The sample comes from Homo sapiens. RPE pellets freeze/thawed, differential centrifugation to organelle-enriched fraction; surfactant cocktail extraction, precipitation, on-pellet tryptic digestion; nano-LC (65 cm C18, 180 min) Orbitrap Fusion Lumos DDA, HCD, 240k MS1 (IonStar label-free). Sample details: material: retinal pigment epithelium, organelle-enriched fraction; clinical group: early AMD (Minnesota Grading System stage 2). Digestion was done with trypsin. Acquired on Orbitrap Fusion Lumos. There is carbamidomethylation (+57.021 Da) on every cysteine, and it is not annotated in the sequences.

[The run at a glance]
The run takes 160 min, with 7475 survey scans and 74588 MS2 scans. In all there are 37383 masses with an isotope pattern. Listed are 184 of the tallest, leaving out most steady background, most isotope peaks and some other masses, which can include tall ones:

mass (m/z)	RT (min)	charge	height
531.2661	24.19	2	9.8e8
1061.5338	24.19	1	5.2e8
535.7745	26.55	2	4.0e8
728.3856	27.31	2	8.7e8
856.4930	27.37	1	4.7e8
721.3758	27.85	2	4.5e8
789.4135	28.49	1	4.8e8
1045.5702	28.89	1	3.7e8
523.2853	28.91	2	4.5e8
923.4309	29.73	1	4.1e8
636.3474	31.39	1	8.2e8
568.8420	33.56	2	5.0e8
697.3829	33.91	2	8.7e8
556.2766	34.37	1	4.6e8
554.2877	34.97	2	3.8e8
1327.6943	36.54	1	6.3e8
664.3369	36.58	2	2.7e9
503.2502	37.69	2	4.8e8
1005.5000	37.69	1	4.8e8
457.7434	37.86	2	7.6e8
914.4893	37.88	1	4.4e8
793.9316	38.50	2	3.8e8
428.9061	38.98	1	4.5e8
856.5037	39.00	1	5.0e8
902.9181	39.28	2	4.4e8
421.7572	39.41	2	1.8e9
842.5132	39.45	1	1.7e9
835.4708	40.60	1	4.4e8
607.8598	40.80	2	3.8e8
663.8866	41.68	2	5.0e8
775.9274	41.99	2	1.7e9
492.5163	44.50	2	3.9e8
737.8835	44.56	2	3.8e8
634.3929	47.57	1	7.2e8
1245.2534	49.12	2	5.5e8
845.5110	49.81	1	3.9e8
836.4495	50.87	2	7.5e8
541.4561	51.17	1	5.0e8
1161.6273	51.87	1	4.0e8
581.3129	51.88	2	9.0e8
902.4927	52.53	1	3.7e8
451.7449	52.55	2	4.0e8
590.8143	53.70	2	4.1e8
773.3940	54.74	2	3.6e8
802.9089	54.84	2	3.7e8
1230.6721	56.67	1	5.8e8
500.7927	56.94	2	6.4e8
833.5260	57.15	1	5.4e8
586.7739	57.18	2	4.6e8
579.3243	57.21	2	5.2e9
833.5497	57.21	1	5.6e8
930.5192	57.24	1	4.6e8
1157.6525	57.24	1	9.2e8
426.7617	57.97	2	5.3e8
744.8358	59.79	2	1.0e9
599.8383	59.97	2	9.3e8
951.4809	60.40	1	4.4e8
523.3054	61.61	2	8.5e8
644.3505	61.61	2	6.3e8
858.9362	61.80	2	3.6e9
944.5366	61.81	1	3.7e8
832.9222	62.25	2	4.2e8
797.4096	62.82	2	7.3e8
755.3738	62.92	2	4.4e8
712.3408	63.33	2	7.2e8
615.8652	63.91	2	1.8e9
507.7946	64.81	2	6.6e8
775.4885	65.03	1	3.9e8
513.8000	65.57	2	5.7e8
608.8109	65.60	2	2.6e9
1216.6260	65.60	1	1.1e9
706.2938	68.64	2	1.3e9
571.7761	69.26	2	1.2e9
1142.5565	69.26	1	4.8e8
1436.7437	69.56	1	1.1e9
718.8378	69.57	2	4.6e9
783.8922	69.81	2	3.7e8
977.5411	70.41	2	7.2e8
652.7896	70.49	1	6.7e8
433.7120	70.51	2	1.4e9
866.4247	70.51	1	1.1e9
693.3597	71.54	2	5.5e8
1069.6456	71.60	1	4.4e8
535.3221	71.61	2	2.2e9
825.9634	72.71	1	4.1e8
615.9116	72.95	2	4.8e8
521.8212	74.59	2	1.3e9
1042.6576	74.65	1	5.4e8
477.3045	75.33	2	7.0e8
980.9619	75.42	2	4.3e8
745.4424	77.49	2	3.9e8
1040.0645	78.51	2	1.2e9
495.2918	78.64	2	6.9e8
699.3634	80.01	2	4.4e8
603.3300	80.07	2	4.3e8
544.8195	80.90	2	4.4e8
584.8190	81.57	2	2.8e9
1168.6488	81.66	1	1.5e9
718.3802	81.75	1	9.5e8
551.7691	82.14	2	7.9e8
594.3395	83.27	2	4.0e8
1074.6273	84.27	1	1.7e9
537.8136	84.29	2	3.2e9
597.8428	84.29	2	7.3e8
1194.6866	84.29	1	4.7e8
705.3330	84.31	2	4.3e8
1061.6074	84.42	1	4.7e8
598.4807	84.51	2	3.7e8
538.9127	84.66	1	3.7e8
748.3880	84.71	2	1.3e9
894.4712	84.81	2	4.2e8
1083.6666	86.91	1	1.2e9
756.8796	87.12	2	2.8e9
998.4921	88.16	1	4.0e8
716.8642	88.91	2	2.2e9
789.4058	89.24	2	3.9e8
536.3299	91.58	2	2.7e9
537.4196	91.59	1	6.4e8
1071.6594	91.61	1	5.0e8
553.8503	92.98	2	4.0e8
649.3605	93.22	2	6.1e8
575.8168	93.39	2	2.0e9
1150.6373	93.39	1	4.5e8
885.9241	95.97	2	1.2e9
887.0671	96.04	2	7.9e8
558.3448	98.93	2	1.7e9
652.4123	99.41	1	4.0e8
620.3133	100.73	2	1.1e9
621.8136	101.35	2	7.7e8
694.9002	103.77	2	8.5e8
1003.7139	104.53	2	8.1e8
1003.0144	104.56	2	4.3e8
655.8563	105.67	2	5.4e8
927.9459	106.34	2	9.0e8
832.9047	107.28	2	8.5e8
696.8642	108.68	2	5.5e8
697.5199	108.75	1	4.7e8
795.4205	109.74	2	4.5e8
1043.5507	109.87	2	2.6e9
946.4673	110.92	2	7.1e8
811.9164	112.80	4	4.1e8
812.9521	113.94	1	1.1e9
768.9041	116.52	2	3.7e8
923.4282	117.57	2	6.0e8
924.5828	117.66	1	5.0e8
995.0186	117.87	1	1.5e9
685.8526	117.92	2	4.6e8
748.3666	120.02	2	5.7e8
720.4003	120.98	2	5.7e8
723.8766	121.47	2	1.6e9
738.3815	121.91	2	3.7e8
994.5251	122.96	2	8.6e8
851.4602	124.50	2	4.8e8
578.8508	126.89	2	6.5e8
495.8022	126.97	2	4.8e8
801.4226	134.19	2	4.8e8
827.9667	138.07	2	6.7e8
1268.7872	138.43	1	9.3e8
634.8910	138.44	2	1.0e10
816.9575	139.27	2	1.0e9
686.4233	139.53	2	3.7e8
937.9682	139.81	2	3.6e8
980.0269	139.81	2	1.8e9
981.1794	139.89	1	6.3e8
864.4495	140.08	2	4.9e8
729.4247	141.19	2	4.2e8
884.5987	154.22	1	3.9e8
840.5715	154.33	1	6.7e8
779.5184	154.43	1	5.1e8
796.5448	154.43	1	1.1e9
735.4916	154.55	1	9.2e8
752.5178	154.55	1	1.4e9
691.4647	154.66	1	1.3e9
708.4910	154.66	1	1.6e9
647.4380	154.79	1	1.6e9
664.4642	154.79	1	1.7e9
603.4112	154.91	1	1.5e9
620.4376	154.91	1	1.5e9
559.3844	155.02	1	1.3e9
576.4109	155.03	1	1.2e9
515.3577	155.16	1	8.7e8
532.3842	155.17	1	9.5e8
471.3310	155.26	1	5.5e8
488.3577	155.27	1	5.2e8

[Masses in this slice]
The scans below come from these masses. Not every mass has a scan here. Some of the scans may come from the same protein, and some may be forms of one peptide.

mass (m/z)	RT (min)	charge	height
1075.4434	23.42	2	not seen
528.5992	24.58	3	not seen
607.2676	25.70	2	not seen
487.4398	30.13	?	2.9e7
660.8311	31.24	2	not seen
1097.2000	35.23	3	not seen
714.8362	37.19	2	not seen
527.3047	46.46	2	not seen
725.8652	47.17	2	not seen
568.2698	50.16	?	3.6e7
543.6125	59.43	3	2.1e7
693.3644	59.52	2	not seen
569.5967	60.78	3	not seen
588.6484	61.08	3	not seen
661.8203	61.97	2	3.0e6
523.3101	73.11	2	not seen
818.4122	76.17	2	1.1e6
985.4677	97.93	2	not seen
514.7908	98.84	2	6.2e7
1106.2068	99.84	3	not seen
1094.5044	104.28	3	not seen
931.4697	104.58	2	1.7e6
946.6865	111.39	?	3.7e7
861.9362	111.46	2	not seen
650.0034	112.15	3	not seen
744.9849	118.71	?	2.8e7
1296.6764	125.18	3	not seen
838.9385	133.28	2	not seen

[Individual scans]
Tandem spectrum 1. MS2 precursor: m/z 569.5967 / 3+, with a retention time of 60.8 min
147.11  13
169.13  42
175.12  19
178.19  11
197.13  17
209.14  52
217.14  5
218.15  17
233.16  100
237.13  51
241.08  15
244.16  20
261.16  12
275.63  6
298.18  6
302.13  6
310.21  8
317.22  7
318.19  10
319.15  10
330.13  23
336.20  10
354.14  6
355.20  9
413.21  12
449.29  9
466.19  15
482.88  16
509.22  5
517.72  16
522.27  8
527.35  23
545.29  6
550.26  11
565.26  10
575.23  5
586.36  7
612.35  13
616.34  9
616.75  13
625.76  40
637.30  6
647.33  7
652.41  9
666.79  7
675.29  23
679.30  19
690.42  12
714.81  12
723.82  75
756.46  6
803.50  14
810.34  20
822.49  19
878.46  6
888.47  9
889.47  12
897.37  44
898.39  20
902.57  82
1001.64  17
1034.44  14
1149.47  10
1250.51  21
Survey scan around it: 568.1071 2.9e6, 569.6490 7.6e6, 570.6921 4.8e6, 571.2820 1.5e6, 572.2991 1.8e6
Candidate: FIPVTDHSMNVCMR (confident, 99%)
What each peak is: {"y1": 175.12, "y3": 466.19, "y4": 565.26, "y5": 679.30, "y6": 810.34, "y7": 897.37, "y8": 1034.44, "y8^2": 517.72, "y9": 1149.47, "y9^2": 575.23, "y10": 1250.51, "y10^2": 625.76, "y11^2": 675.29, "y12^2": 723.82, "y12^3": 482.88, "b2": 261.16, "y10-H2O^2": 616.75, "y12-H2O^2": 714.81, "a2": 233.16, "internal PV-CO": 169.13, "internal PV": 197.13, "internal PVT": 298.18, "internal IPV": 310.21, "internal TDH": 354.14, "internal PVTD": 413.21, "internal PVTDH": 550.26, "internal PVTDHS": 637.30}

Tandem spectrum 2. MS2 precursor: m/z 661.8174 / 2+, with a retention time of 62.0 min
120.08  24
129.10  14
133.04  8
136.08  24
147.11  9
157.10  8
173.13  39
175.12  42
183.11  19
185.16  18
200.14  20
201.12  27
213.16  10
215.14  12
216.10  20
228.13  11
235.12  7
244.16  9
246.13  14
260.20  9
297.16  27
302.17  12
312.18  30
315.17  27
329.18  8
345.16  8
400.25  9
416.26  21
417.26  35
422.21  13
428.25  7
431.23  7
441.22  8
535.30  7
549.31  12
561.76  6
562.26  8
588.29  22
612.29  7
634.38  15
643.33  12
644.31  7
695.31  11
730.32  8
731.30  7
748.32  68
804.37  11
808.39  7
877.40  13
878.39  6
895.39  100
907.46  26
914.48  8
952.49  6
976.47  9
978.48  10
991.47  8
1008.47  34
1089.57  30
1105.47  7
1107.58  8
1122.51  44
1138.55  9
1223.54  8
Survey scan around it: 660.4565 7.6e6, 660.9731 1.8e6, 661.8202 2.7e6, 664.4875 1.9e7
Candidate: VTNLFCFEHR (confident, 99%)
What each peak is: {"y1": 175.12, "y2": 312.18, "y3": 441.22, "y4": 588.29, "y5": 748.32, "y6": 895.39, "y7": 1008.47, "y8": 1122.51, "y8^2": 561.76, "y9^2": 612.29, "b2": 201.12, "b3": 315.17, "b4": 428.25, "y5-NH3": 731.30, "b2-H2O": 183.11, "b3-H2O": 297.16, "a2": 173.13, "a4": 400.25, "internal NL-CO": 200.14, "internal TN": 216.10, "internal NL": 228.13, "internal TNL": 329.18, "immonium F": 120.08, "immonium C(cam)": 133.04}

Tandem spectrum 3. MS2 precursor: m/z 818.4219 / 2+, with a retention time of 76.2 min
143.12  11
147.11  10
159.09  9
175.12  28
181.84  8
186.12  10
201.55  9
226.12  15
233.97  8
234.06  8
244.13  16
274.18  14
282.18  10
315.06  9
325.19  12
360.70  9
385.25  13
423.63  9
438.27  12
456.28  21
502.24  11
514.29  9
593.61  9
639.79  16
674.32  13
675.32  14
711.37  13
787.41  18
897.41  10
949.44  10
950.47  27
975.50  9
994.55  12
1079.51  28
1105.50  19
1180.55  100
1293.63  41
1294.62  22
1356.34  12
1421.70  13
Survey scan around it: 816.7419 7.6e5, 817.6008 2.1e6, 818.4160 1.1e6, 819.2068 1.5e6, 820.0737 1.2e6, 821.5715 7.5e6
Candidate: VDKITEYLCEPLR (confident, 99%)
What each peak is: {"y1": 175.12, "y3": 385.25, "y4": 514.29, "y5": 674.32, "y6": 787.41, "y7": 950.47, "y8": 1079.51, "y9": 1180.55, "y10": 1293.63, "y11^2": 711.37, "b4": 456.28, "b3-H2O": 325.19, "b4-H2O": 438.27, "b9-NH3": 1105.50, "internal DK": 244.13}

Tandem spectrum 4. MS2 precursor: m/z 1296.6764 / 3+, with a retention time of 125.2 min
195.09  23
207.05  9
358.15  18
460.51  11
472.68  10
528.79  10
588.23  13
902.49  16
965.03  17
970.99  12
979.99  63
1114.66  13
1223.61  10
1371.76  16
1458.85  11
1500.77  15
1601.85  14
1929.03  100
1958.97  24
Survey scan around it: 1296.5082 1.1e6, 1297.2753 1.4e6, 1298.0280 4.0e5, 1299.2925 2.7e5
Candidate: unknown

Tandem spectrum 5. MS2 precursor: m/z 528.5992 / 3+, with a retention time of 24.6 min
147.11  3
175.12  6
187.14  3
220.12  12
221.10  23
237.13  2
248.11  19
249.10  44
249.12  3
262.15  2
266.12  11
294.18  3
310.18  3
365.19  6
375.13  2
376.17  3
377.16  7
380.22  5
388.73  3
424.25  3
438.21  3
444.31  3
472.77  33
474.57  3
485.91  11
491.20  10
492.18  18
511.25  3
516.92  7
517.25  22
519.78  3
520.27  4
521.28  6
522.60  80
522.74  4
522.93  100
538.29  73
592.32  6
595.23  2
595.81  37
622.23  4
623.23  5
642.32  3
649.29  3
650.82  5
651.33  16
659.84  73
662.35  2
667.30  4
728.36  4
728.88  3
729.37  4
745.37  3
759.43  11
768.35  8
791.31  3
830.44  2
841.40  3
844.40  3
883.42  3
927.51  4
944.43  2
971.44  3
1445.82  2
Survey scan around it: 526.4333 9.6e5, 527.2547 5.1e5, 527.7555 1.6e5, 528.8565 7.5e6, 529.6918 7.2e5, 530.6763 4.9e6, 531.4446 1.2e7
Candidate: QHQDMPAPRPPGPR (confident, 99%)
What each peak is: {"y1": 175.12, "y5^2": 262.15, "y7^2": 388.73, "y8^2": 424.25, "y9^2": 472.77, "y10^2": 538.29, "y11^2": 595.81, "y12^2": 659.84, "y13^2": 728.36, "y13^3": 485.91, "b2": 266.12, "y7-NH3": 759.43, "y7-NH3^2": 380.22, "y9-NH3": 927.51, "y12-NH3^2": 651.33, "b2-H2O": 248.11, "b2-NH3": 249.10, "b3-H2O": 376.17, "b3-NH3": 377.16, "b4-H2O": 491.20, "b4-NH3": 492.18, "b5-NH3": 623.23, "b7-NH3": 791.31, "b9-NH3^2": 522.74, "prec-H2O^3": 522.60, "prec-NH3^3": 522.93, "internal QDM": 375.13}

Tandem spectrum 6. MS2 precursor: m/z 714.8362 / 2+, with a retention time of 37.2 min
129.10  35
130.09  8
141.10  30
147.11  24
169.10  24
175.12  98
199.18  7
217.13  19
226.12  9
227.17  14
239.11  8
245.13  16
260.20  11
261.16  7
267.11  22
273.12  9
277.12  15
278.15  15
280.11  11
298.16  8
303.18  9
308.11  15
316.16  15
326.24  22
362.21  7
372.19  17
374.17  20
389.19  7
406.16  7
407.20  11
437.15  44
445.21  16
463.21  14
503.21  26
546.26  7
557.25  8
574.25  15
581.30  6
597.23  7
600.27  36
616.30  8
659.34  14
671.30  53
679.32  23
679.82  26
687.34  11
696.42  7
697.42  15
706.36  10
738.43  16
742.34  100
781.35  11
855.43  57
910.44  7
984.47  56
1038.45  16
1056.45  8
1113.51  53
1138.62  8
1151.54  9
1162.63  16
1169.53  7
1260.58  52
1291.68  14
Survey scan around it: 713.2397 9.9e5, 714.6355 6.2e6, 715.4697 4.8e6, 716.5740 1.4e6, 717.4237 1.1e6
Candidate: APFEEIAAHCGAR (confident, 99%)
What each peak is: {"y1": 175.12, "y3": 303.18, "y4": 463.21, "y5": 600.27, "y6": 671.30, "y7": 742.34, "y8": 855.43, "y9": 984.47, "y10": 1113.51, "y10^2": 557.25, "y11": 1260.58, "y12^2": 679.32, "b2": 169.10, "b3": 316.16, "b4": 445.21, "b5": 574.25, "b6": 687.34, "b3-H2O": 298.16, "a2": 141.10, "a6": 659.34, "internal PF-CO": 217.13, "internal PF": 245.13, "internal FE": 277.12, "internal PFE": 374.17, "internal FEE": 406.16, "internal PFEE": 503.21, "internal PFEEI": 616.30, "y12^2+i": 679.82}
Another precursor seems to contribute: HEDTNLASSTIIK/2 at m/z 714.87, with y1 147.11, y2 260.20, b2 267.11, b5 597.23, b7 781.35, y11 1162.63, y12 1291.68

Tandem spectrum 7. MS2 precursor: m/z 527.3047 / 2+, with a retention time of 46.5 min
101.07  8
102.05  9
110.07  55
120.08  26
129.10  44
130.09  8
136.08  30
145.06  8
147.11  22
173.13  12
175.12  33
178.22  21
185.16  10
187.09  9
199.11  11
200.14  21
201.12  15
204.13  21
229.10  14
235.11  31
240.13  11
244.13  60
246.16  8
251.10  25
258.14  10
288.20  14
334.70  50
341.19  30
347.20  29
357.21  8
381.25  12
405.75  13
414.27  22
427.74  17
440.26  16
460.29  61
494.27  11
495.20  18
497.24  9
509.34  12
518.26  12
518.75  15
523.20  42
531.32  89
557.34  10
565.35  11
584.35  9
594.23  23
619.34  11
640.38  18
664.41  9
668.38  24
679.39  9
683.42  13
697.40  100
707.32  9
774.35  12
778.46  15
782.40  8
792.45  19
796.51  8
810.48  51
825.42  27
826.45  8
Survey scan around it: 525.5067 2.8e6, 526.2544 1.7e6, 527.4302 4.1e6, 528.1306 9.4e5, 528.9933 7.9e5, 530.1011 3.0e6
Candidate: SGVLGTVVHGK (confident, 99%)
What each peak is: {"y1": 147.11, "y2": 204.13, "y3": 341.19, "y4": 440.26, "y6": 640.38, "y7": 697.40, "y8": 810.48, "y8^2": 405.75, "b2": 145.06, "b3": 244.13, "b4": 357.21, "y1-H2O": 129.10, "y1-NH3": 130.09, "y7-H2O": 679.39, "internal GTV-H2O": 240.13, "internal GTV": 258.14, "immonium H": 110.07}

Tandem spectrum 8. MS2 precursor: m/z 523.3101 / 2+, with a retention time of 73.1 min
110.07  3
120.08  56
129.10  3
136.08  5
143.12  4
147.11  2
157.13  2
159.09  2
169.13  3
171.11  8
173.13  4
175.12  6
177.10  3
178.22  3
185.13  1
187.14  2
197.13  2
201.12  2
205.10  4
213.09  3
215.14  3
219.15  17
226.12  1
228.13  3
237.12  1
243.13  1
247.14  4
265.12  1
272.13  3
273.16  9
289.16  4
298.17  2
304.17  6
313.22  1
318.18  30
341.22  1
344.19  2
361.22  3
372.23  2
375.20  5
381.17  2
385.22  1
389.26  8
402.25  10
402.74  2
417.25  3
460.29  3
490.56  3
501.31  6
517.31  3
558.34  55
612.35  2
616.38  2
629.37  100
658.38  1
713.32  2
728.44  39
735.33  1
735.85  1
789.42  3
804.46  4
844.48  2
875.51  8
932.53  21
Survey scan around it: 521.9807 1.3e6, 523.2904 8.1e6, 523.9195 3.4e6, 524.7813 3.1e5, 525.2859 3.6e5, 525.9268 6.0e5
Candidate: LGFVAGVINR (confident, 99%)
What each peak is: {"y1": 175.12, "y2": 289.16, "y3": 402.25, "y4": 501.31, "y5": 558.34, "y6": 629.37, "y7": 728.44, "y8": 875.51, "y9": 932.53, "b2": 171.11, "b3": 318.18, "b4": 417.25, "y2-NH3": 272.13, "y3-NH3": 385.22, "y6-NH3": 612.35, "a2": 143.12, "a4": 389.26, "internal GF-CO": 177.10, "internal GF": 205.10, "internal FV-CO": 219.15, "internal IN": 228.13, "internal FV": 247.14, "internal GFV": 304.17, "internal AGVI": 341.22, "internal GFVA": 375.20, "immonium F": 120.08}

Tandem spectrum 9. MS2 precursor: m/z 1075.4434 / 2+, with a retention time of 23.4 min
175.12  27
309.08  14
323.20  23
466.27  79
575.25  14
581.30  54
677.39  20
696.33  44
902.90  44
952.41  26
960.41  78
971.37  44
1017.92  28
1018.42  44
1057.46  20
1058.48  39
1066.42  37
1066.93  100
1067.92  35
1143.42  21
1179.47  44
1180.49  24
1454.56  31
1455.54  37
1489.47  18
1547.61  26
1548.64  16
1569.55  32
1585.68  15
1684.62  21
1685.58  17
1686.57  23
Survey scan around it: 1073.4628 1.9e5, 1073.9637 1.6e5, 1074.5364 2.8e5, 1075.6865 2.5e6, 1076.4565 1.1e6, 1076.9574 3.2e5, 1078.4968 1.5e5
Candidate: DDDRTPGLHGDCDDDKYR (confident, 99%)
What each peak is: {"y1": 175.12, "y3": 466.27, "y4": 581.30, "y5": 696.33, "y7": 971.37, "y9": 1143.42, "y13": 1547.61, "y15^2": 902.90, "y16^2": 960.41, "y17^2": 1017.92, "b11": 1179.47, "b13": 1454.56, "b14": 1569.55, "b15": 1684.62, "prec-H2O^2": 1066.42, "prec-NH3^2": 1066.93, "y17^2+i": 1018.42}

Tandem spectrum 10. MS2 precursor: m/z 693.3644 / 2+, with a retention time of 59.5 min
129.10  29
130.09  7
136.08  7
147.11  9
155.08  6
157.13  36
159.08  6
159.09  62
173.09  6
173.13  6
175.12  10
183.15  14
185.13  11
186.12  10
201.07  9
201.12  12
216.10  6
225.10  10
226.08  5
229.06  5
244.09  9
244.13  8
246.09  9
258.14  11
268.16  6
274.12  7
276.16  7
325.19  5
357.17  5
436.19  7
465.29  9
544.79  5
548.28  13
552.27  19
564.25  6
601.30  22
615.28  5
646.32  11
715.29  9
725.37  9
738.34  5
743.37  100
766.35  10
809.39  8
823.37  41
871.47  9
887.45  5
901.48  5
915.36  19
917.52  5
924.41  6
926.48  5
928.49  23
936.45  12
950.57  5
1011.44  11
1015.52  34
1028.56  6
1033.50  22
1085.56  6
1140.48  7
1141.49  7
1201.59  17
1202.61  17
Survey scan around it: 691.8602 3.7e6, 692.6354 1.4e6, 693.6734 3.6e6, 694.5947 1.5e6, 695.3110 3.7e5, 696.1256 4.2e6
Candidate: AIWSGKPPICEK (confident, 99%)
What each peak is: {"y1": 147.11, "y2": 276.16, "y3": 436.19, "y5": 646.32, "y6": 743.37, "y7": 871.47, "y8": 928.49, "y9": 1015.52, "y10": 1201.59, "y10^2": 601.30, "b2": 185.13, "y1-H2O": 129.10, "y1-NH3": 130.09, "y2-H2O": 258.14, "y6-H2O": 725.37, "a2": 157.13, "internal GK": 186.12, "internal WS": 274.12, "immonium W": 159.09}

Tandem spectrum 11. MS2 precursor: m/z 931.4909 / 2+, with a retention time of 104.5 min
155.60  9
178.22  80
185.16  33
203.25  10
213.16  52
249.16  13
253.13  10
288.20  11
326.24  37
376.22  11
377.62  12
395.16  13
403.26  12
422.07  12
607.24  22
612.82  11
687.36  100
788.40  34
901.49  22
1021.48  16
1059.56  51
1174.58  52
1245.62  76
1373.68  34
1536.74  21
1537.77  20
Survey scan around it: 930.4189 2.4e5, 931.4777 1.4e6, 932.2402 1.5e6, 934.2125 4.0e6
Candidate: IVLYQADGTLTPWTQR (confident, 99%)
What each peak is: {"y5": 687.36, "y6": 788.40, "y7": 901.49, "y9": 1059.56, "y10": 1174.58, "y11": 1245.62, "y12": 1373.68, "y13": 1536.74, "b2": 213.16, "b3": 326.24, "a2": 185.16, "internal VLY": 376.22}

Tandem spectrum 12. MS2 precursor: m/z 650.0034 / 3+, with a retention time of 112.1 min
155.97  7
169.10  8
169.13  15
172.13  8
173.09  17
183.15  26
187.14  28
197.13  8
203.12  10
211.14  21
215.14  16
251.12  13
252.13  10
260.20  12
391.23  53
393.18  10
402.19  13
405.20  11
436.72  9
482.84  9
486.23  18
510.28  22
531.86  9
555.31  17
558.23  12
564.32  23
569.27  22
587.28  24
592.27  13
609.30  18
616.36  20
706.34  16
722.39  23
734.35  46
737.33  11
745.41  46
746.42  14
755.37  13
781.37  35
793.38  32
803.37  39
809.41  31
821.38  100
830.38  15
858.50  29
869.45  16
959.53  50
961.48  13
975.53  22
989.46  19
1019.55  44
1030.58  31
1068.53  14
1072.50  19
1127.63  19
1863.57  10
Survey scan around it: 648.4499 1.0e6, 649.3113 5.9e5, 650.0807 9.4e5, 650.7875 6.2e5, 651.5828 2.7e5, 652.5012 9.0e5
Candidate: DRDVTFSPATIENELIK (confident, 99%)
What each peak is: {"y2": 260.20, "y3^2": 187.14, "y5": 616.36, "y6": 745.41, "y7": 858.50, "y8": 959.53, "y9": 1030.58, "y10": 1127.63, "y10^2": 564.32, "b4": 486.23, "b5": 587.28, "b6": 734.35, "b7": 821.38, "b9": 989.46, "y10-H2O^2": 555.31, "b5-H2O": 569.27, "b7-H2O": 803.37, "b7-H2O^2": 402.19, "b10-H2O": 1072.50, "a7": 793.38, "internal PA": 169.10, "internal AT": 173.09, "internal TI-H2O": 197.13, "internal TI": 215.14}

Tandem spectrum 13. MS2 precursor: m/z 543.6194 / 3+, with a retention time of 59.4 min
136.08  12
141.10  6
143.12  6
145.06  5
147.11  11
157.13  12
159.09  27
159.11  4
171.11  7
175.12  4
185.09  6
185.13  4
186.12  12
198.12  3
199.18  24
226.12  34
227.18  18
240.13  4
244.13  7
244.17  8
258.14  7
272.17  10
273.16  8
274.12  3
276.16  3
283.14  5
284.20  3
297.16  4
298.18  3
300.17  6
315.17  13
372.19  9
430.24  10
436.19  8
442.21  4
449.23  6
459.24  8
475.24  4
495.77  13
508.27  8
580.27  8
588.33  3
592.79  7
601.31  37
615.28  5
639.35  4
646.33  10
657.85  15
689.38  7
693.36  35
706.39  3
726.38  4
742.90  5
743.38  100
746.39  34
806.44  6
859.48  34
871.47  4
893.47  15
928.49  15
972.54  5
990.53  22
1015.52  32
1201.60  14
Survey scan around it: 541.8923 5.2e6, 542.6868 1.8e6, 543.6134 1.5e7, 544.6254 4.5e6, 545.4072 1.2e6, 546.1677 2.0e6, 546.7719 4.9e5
Relative to scan 10, the neutral mass is about 243.12 Da heavier. The peaks in common include scan 10's y3, y5, y6, y7, y8, y9, y10 and y10^2.
Candidate: GSVAIWSGKPPICEK (confident, 99%)
What each peak is: {"y1": 147.11, "y2": 276.16, "y3": 436.19, "y5": 646.33, "y6": 743.38, "y6^2": 372.19, "y7": 871.47, "y8": 928.49, "y9": 1015.52, "y9^2": 508.27, "y10": 1201.60, "y10^2": 601.31, "y11^2": 657.85, "y12^2": 693.36, "y13^2": 742.90, "b2": 145.06, "b3": 244.13, "b4": 315.17, "y2-H2O": 258.14, "y10-NH3^2": 592.79, "b3-H2O": 226.12, "b4-H2O": 297.16, "b12-H2O^2": 588.33, "internal VA-CO": 143.12, "internal AI-CO": 157.13, "internal VA": 171.11, "internal AI": 185.13, "internal GK": 186.12, "internal IW-CO": 272.17, "internal SGK": 273.16, "internal WS": 274.12, "internal VAI": 284.20, "internal IW": 300.17, "internal WSGK": 459.24, "immonium W": 159.09}

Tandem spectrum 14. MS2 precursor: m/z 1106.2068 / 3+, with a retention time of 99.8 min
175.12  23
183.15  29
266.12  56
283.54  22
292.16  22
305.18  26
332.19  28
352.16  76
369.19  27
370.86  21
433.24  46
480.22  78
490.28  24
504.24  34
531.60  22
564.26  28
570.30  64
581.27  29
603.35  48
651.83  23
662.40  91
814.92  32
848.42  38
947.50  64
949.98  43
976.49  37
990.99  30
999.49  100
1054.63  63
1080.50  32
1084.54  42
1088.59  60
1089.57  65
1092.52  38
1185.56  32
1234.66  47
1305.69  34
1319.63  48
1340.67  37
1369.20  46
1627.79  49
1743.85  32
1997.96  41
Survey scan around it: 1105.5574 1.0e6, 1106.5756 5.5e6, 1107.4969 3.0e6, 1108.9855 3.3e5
Candidate: VDHQTGPIVWGEPGTN[+0.9840]GQHAFYQLIHQGTK (leaning, 80%); or VDHQTGPIVWGEPGTNGQ[+0.9840]HAFYQLIHQGTK (doubtful, 10%)
These differ only in where the modification sits.
What each peak is under the best match: {"y3": 305.18, "y4": 433.24, "y5": 570.30, "y10": 1234.66, "y11": 1305.69, "y18": 1997.96, "y18^2": 999.49, "y20^2": 1092.52, "y21^2": 1185.56, "b3": 352.16, "b4": 480.22, "b5": 581.27, "b8": 848.42, "b9": 947.50, "b12": 1319.63, "y18-NH3^2": 990.99, "internal HQ": 266.12}

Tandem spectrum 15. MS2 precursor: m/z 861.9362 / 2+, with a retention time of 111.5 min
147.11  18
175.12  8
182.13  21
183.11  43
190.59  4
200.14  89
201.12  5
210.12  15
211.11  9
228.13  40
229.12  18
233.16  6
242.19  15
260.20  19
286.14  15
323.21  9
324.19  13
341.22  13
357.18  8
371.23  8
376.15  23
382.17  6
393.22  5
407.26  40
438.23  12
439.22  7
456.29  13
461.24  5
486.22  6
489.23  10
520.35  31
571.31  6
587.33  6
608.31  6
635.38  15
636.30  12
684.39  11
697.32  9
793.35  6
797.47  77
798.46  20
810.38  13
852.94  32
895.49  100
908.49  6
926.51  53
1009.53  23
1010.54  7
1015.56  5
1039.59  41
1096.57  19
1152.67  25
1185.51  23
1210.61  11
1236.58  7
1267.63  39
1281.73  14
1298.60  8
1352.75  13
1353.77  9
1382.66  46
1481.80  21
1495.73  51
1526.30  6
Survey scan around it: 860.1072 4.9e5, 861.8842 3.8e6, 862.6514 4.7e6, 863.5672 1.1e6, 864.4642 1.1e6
Candidate: QVLDGNSNPYDIFLK (confident, 99%)
What each peak is: {"y1": 147.11, "y2": 260.20, "y3": 407.26, "y4": 520.35, "y5": 635.38, "y7": 895.49, "y8": 1009.53, "y9": 1096.57, "y10": 1210.61, "y11": 1267.63, "y12": 1382.66, "y13": 1495.73, "b2": 228.13, "b3": 341.22, "b2-H2O": 210.12, "b2-NH3": 211.11, "b3-H2O": 323.21, "b3-NH3": 324.19, "b4-H2O": 438.23, "b4-NH3": 439.22, "b7-NH3": 697.32, "b8-H2O": 810.38, "b11-H2O": 1185.51, "b12-H2O": 1298.60, "a2": 200.14, "prec-H2O^2": 852.94, "internal LD-CO": 201.12, "internal LD": 229.12, "internal LDG": 286.14, "internal PYD": 376.15, "internal PYDI": 489.23, "internal PYDIF": 636.30}
Another precursor seems to contribute: LKEAELLEPLMPAIR/2 at m/z 861.99, with y1 175.12, b2 242.19, b3 371.23, y4 456.29, b5 571.31, y5 587.33, b6 684.39, b7 797.47, b8 926.51, y9 1039.59, y10 1152.67, y11 1281.73, y13 1481.80

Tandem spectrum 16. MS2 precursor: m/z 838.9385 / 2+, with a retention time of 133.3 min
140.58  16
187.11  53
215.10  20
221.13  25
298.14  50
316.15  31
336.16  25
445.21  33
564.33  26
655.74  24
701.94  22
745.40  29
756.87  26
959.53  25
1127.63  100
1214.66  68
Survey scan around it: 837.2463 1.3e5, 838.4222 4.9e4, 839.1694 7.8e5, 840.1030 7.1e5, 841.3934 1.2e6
Compared with scan 12, the neutral mass is about 271.13 Da lighter. Recurring here: scan 12's y6, y8, y10 and y10^2. Moved by the same mass: that scan's b4 to 215.10 (b2 here), b5 to 316.15 (b3 here).
Candidate: DVTFSPATIENELIK (fairly confident, 90%)
What each peak is: {"y6": 745.40, "y8": 959.53, "y10": 1127.63, "y10^2": 564.33, "y11": 1214.66, "b2": 215.10, "b3": 316.15, "b3-H2O": 298.14, "b4-H2O": 445.21, "a2": 187.11}

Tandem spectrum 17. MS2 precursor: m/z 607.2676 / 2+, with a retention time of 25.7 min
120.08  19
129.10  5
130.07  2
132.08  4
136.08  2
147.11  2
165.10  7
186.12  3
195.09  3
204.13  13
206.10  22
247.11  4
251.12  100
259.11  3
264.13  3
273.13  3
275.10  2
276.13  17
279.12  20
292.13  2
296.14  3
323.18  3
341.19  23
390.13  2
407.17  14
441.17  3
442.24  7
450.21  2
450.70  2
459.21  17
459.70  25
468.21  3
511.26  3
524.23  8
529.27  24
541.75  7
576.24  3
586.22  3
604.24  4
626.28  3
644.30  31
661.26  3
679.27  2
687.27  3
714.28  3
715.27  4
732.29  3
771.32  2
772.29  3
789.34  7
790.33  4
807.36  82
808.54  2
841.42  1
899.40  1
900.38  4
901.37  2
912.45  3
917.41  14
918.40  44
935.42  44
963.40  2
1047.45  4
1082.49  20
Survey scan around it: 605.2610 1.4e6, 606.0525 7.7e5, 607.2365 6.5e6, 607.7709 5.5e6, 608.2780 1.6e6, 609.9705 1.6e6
Candidate: no peptide assigned

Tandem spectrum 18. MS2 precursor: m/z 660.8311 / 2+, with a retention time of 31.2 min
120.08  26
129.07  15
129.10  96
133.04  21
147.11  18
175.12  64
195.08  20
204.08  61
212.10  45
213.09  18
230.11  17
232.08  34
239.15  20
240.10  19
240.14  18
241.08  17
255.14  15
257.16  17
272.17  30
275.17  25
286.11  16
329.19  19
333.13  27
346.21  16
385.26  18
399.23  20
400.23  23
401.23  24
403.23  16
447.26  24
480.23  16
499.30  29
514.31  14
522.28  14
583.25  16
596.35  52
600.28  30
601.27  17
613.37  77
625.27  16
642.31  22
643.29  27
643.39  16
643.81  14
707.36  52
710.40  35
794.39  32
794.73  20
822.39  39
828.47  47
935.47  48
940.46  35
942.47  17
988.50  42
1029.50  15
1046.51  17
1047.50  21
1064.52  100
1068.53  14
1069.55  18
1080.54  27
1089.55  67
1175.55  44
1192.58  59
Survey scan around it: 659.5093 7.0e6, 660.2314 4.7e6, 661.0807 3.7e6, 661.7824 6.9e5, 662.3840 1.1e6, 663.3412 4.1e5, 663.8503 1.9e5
Candidate: KQELDLNSSMR (confident, 99%)
What each peak is: {"y1": 175.12, "y4": 480.23, "y6": 707.36, "y7": 822.39, "y8": 935.47, "y9": 1064.52, "y10": 1192.58, "b2": 257.16, "b4": 499.30, "y9-H2O": 1046.51, "y9-NH3": 1047.50, "y10-NH3": 1175.55, "b2-H2O": 239.15, "b2-NH3": 240.14}

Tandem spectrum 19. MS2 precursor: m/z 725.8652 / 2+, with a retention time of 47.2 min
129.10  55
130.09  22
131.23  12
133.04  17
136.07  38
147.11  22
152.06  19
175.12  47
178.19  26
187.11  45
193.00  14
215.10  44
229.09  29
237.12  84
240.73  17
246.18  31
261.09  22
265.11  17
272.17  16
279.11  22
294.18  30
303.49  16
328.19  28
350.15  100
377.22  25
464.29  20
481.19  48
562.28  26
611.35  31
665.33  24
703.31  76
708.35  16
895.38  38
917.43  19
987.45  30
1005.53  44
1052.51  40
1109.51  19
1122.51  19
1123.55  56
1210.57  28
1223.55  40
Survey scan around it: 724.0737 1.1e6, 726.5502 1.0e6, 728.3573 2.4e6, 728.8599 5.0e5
Against scan 2, the neutral mass is about 128.10 Da heavier. Recurring here: that scan's y1, y6 and y8.
Candidate: KVTNLFCFEHR (fairly confident, 90%)
What each peak is: {"y1": 175.12, "y6": 895.38, "y8": 1122.51, "y9": 1223.55, "immonium C(cam)": 133.04}

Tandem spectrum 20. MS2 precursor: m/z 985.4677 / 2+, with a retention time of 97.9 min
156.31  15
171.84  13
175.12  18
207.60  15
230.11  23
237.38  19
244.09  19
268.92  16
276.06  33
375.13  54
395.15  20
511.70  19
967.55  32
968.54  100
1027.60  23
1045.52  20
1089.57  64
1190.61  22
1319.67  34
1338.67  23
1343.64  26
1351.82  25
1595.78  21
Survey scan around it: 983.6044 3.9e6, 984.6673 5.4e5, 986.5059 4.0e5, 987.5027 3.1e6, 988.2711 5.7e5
Candidate: CDVYIETPDTGGVFIAGR (fairly confident, 90%)
What each peak is: {"y1": 175.12, "y11": 1089.57, "y12": 1190.61, "y13": 1319.67, "y15": 1595.78, "b2": 276.06, "b3": 375.13}

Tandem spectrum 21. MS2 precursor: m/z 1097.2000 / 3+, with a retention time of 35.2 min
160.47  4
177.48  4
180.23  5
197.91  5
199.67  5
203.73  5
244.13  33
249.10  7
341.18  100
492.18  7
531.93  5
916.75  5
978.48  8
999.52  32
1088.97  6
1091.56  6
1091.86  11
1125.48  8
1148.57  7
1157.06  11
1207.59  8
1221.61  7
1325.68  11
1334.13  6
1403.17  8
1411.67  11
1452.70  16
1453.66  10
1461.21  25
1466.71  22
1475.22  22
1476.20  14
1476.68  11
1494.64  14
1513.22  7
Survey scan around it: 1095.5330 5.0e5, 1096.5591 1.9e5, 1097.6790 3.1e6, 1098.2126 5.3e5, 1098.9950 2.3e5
Candidate: QHQDMPAPRPPGPRPAPPQQEGPPEQQPPQ (tentative, 60%)
What each peak is: {"y2": 244.13, "y3": 341.18, "y25^2": 1325.68, "b21^2": 1157.06, "b27^2": 1475.22, "b2-NH3": 249.10, "b4-NH3": 492.18, "b21-NH3^2": 1148.57, "b27-NH3^2": 1466.71}

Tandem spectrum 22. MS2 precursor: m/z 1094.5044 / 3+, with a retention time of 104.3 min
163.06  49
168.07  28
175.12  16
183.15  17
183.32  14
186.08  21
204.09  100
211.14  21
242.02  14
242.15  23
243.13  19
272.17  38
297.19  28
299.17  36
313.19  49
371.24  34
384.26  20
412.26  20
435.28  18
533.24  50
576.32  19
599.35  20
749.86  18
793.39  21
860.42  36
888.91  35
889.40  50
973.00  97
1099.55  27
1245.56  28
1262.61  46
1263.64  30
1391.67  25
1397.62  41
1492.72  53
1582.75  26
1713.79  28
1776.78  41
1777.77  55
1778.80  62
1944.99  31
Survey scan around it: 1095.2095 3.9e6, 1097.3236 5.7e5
Candidate: IEPAKPAMVDDESDYQTEYEEELLDVPR (fairly confident, 90%)
What each peak is: {"y1": 175.12, "y2": 272.17, "y3": 371.24, "y5": 599.35, "y9": 1099.55, "y10": 1262.61, "y11": 1391.67, "y12": 1492.72, "b2": 243.13}

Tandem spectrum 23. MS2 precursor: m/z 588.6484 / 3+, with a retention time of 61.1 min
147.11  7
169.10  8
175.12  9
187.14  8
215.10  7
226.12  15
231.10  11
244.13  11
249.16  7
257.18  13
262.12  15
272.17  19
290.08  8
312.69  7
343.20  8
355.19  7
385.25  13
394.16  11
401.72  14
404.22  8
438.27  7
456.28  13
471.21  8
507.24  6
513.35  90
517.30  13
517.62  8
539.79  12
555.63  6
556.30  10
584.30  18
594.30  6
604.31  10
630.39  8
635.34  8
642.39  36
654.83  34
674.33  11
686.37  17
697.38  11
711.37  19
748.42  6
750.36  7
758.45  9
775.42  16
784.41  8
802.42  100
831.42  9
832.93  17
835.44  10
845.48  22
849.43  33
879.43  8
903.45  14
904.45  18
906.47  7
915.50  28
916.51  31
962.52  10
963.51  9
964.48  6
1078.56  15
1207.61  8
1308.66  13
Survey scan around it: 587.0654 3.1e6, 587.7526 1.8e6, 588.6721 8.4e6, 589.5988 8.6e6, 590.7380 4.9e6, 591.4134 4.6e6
Compared with scan 3, the neutral mass is about 128.09 Da heavier. Shared peaks include that scan's b4. Moved by the same mass: that scan's y3 to 513.35 (y4 here), y4 to 642.39 (y5 here), y5 to 802.42 (y6 here), y6 to 915.50 (y7 here), y7 to 1078.56 (y8 here).
Candidate: VDKITEYLCEPLRK (confident, 99%)
What each peak is: {"y1": 147.11, "y4": 513.35, "y4^2": 257.18, "y5": 642.39, "y6": 802.42, "y6^2": 401.72, "y7": 915.50, "y8": 1078.56, "y8^2": 539.79, "y9": 1207.61, "y9^2": 604.31, "y10": 1308.66, "y10^2": 654.83, "y11^2": 711.37, "y12^2": 775.42, "y13^2": 832.93, "y13^3": 555.63, "b2": 215.10, "b3": 343.20, "b4": 456.28, "b6": 686.37, "b7": 849.43, "b8": 962.52, "y5-H2O^2": 312.69, "y6-H2O": 784.41, "b4-H2O": 438.27, "b7-H2O": 831.42, "internal TE": 231.10, "internal DK": 244.13, "internal CE": 290.08, "internal TEY": 394.16, "internal ITEY": 507.24, "y7+i": 916.51}

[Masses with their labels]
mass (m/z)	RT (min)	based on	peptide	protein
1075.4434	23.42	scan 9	DDDRTPGLHGDCDDDKYR	ZFPL1
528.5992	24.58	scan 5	QHQDMPAPRPPGPR	SEL1L
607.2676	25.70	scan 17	not assigned	-
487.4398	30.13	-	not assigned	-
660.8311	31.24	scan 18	KQELDLNSSMR	PALS1
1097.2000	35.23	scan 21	QHQDMPAPRPPGPRPAPPQQEGPPEQQPPQ (uncertain)	SEL1L, if the peptide is right
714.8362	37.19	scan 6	APFEEIAAHCGAR	EFR3B
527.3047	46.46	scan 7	SGVLGTVVHGK	MTCH2
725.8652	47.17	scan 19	KVTNLFCFEHR	ZFPL1
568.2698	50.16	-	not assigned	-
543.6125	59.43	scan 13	GSVAIWSGKPPICEK	CD46
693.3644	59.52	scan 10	AIWSGKPPICEK	CD46
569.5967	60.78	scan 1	FIPVTDHSMNVCMR	DDR2
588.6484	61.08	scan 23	VDKITEYLCEPLRK	AP2B1 (or a close relative)
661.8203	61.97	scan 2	VTNLFCFEHR	ZFPL1
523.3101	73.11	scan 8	LGFVAGVINR	ATP6V0A1
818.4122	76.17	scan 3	VDKITEYLCEPLR	AP2B1 (or a close relative)
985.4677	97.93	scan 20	CDVYIETPDTGGVFIAGR	GALC
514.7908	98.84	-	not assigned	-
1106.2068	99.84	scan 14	VDHQTGPIVWGEPGTN[+0.9840]GQHAFYQLIHQGTK (site uncertain)	GPI
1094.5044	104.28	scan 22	IEPAKPAMVDDESDYQTEYEEELLDVPR	PNPLA7
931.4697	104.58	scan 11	IVLYQADGTLTPWTQR	PNPLA7
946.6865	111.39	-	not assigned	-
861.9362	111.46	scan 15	QVLDGNSNPYDIFLK	DDR2
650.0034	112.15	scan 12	DRDVTFSPATIENELIK	MANF
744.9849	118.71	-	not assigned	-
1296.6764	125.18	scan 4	not assigned	-
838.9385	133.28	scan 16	DVTFSPATIENELIK	MANF

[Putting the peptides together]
- Scans 1 and 15: 2 peptides of Discoidin domain-containing receptor 2 (DDR2, Q16832). These scans cover residues 139-153 and 166-179 of its 855 residues.
- Scans 2, 9 and 19: 3 peptides of Zinc finger protein-like 1 (ZFPL1, O95159). These scans cover residues 10-20 and 219-236 of its 310 residues.
- Scans 3 and 23: 2 peptides of AP-2 complex subunit beta (AP2B1, P63010). These scans cover residues 115-128 of its 937 residues. Each could also come from a close relative.
- Scans 10 and 13: 2 peptides of Membrane cofactor protein (CD46, P15529). These scans cover residues 145-159 of its 392 residues.
- Scans 11 and 22: 2 peptides of Patatin-like phospholipase domain-containing protein 7 (PNPLA7, Q6ZV29). These scans cover residues 798-813 and 1246-1273 of its 1317 residues.
- Scans 12 and 16: 2 peptides of Mesencephalic astrocyte-derived neurotrophic factor (MANF, P55145). These scans cover residues 46-62 of its 182 residues.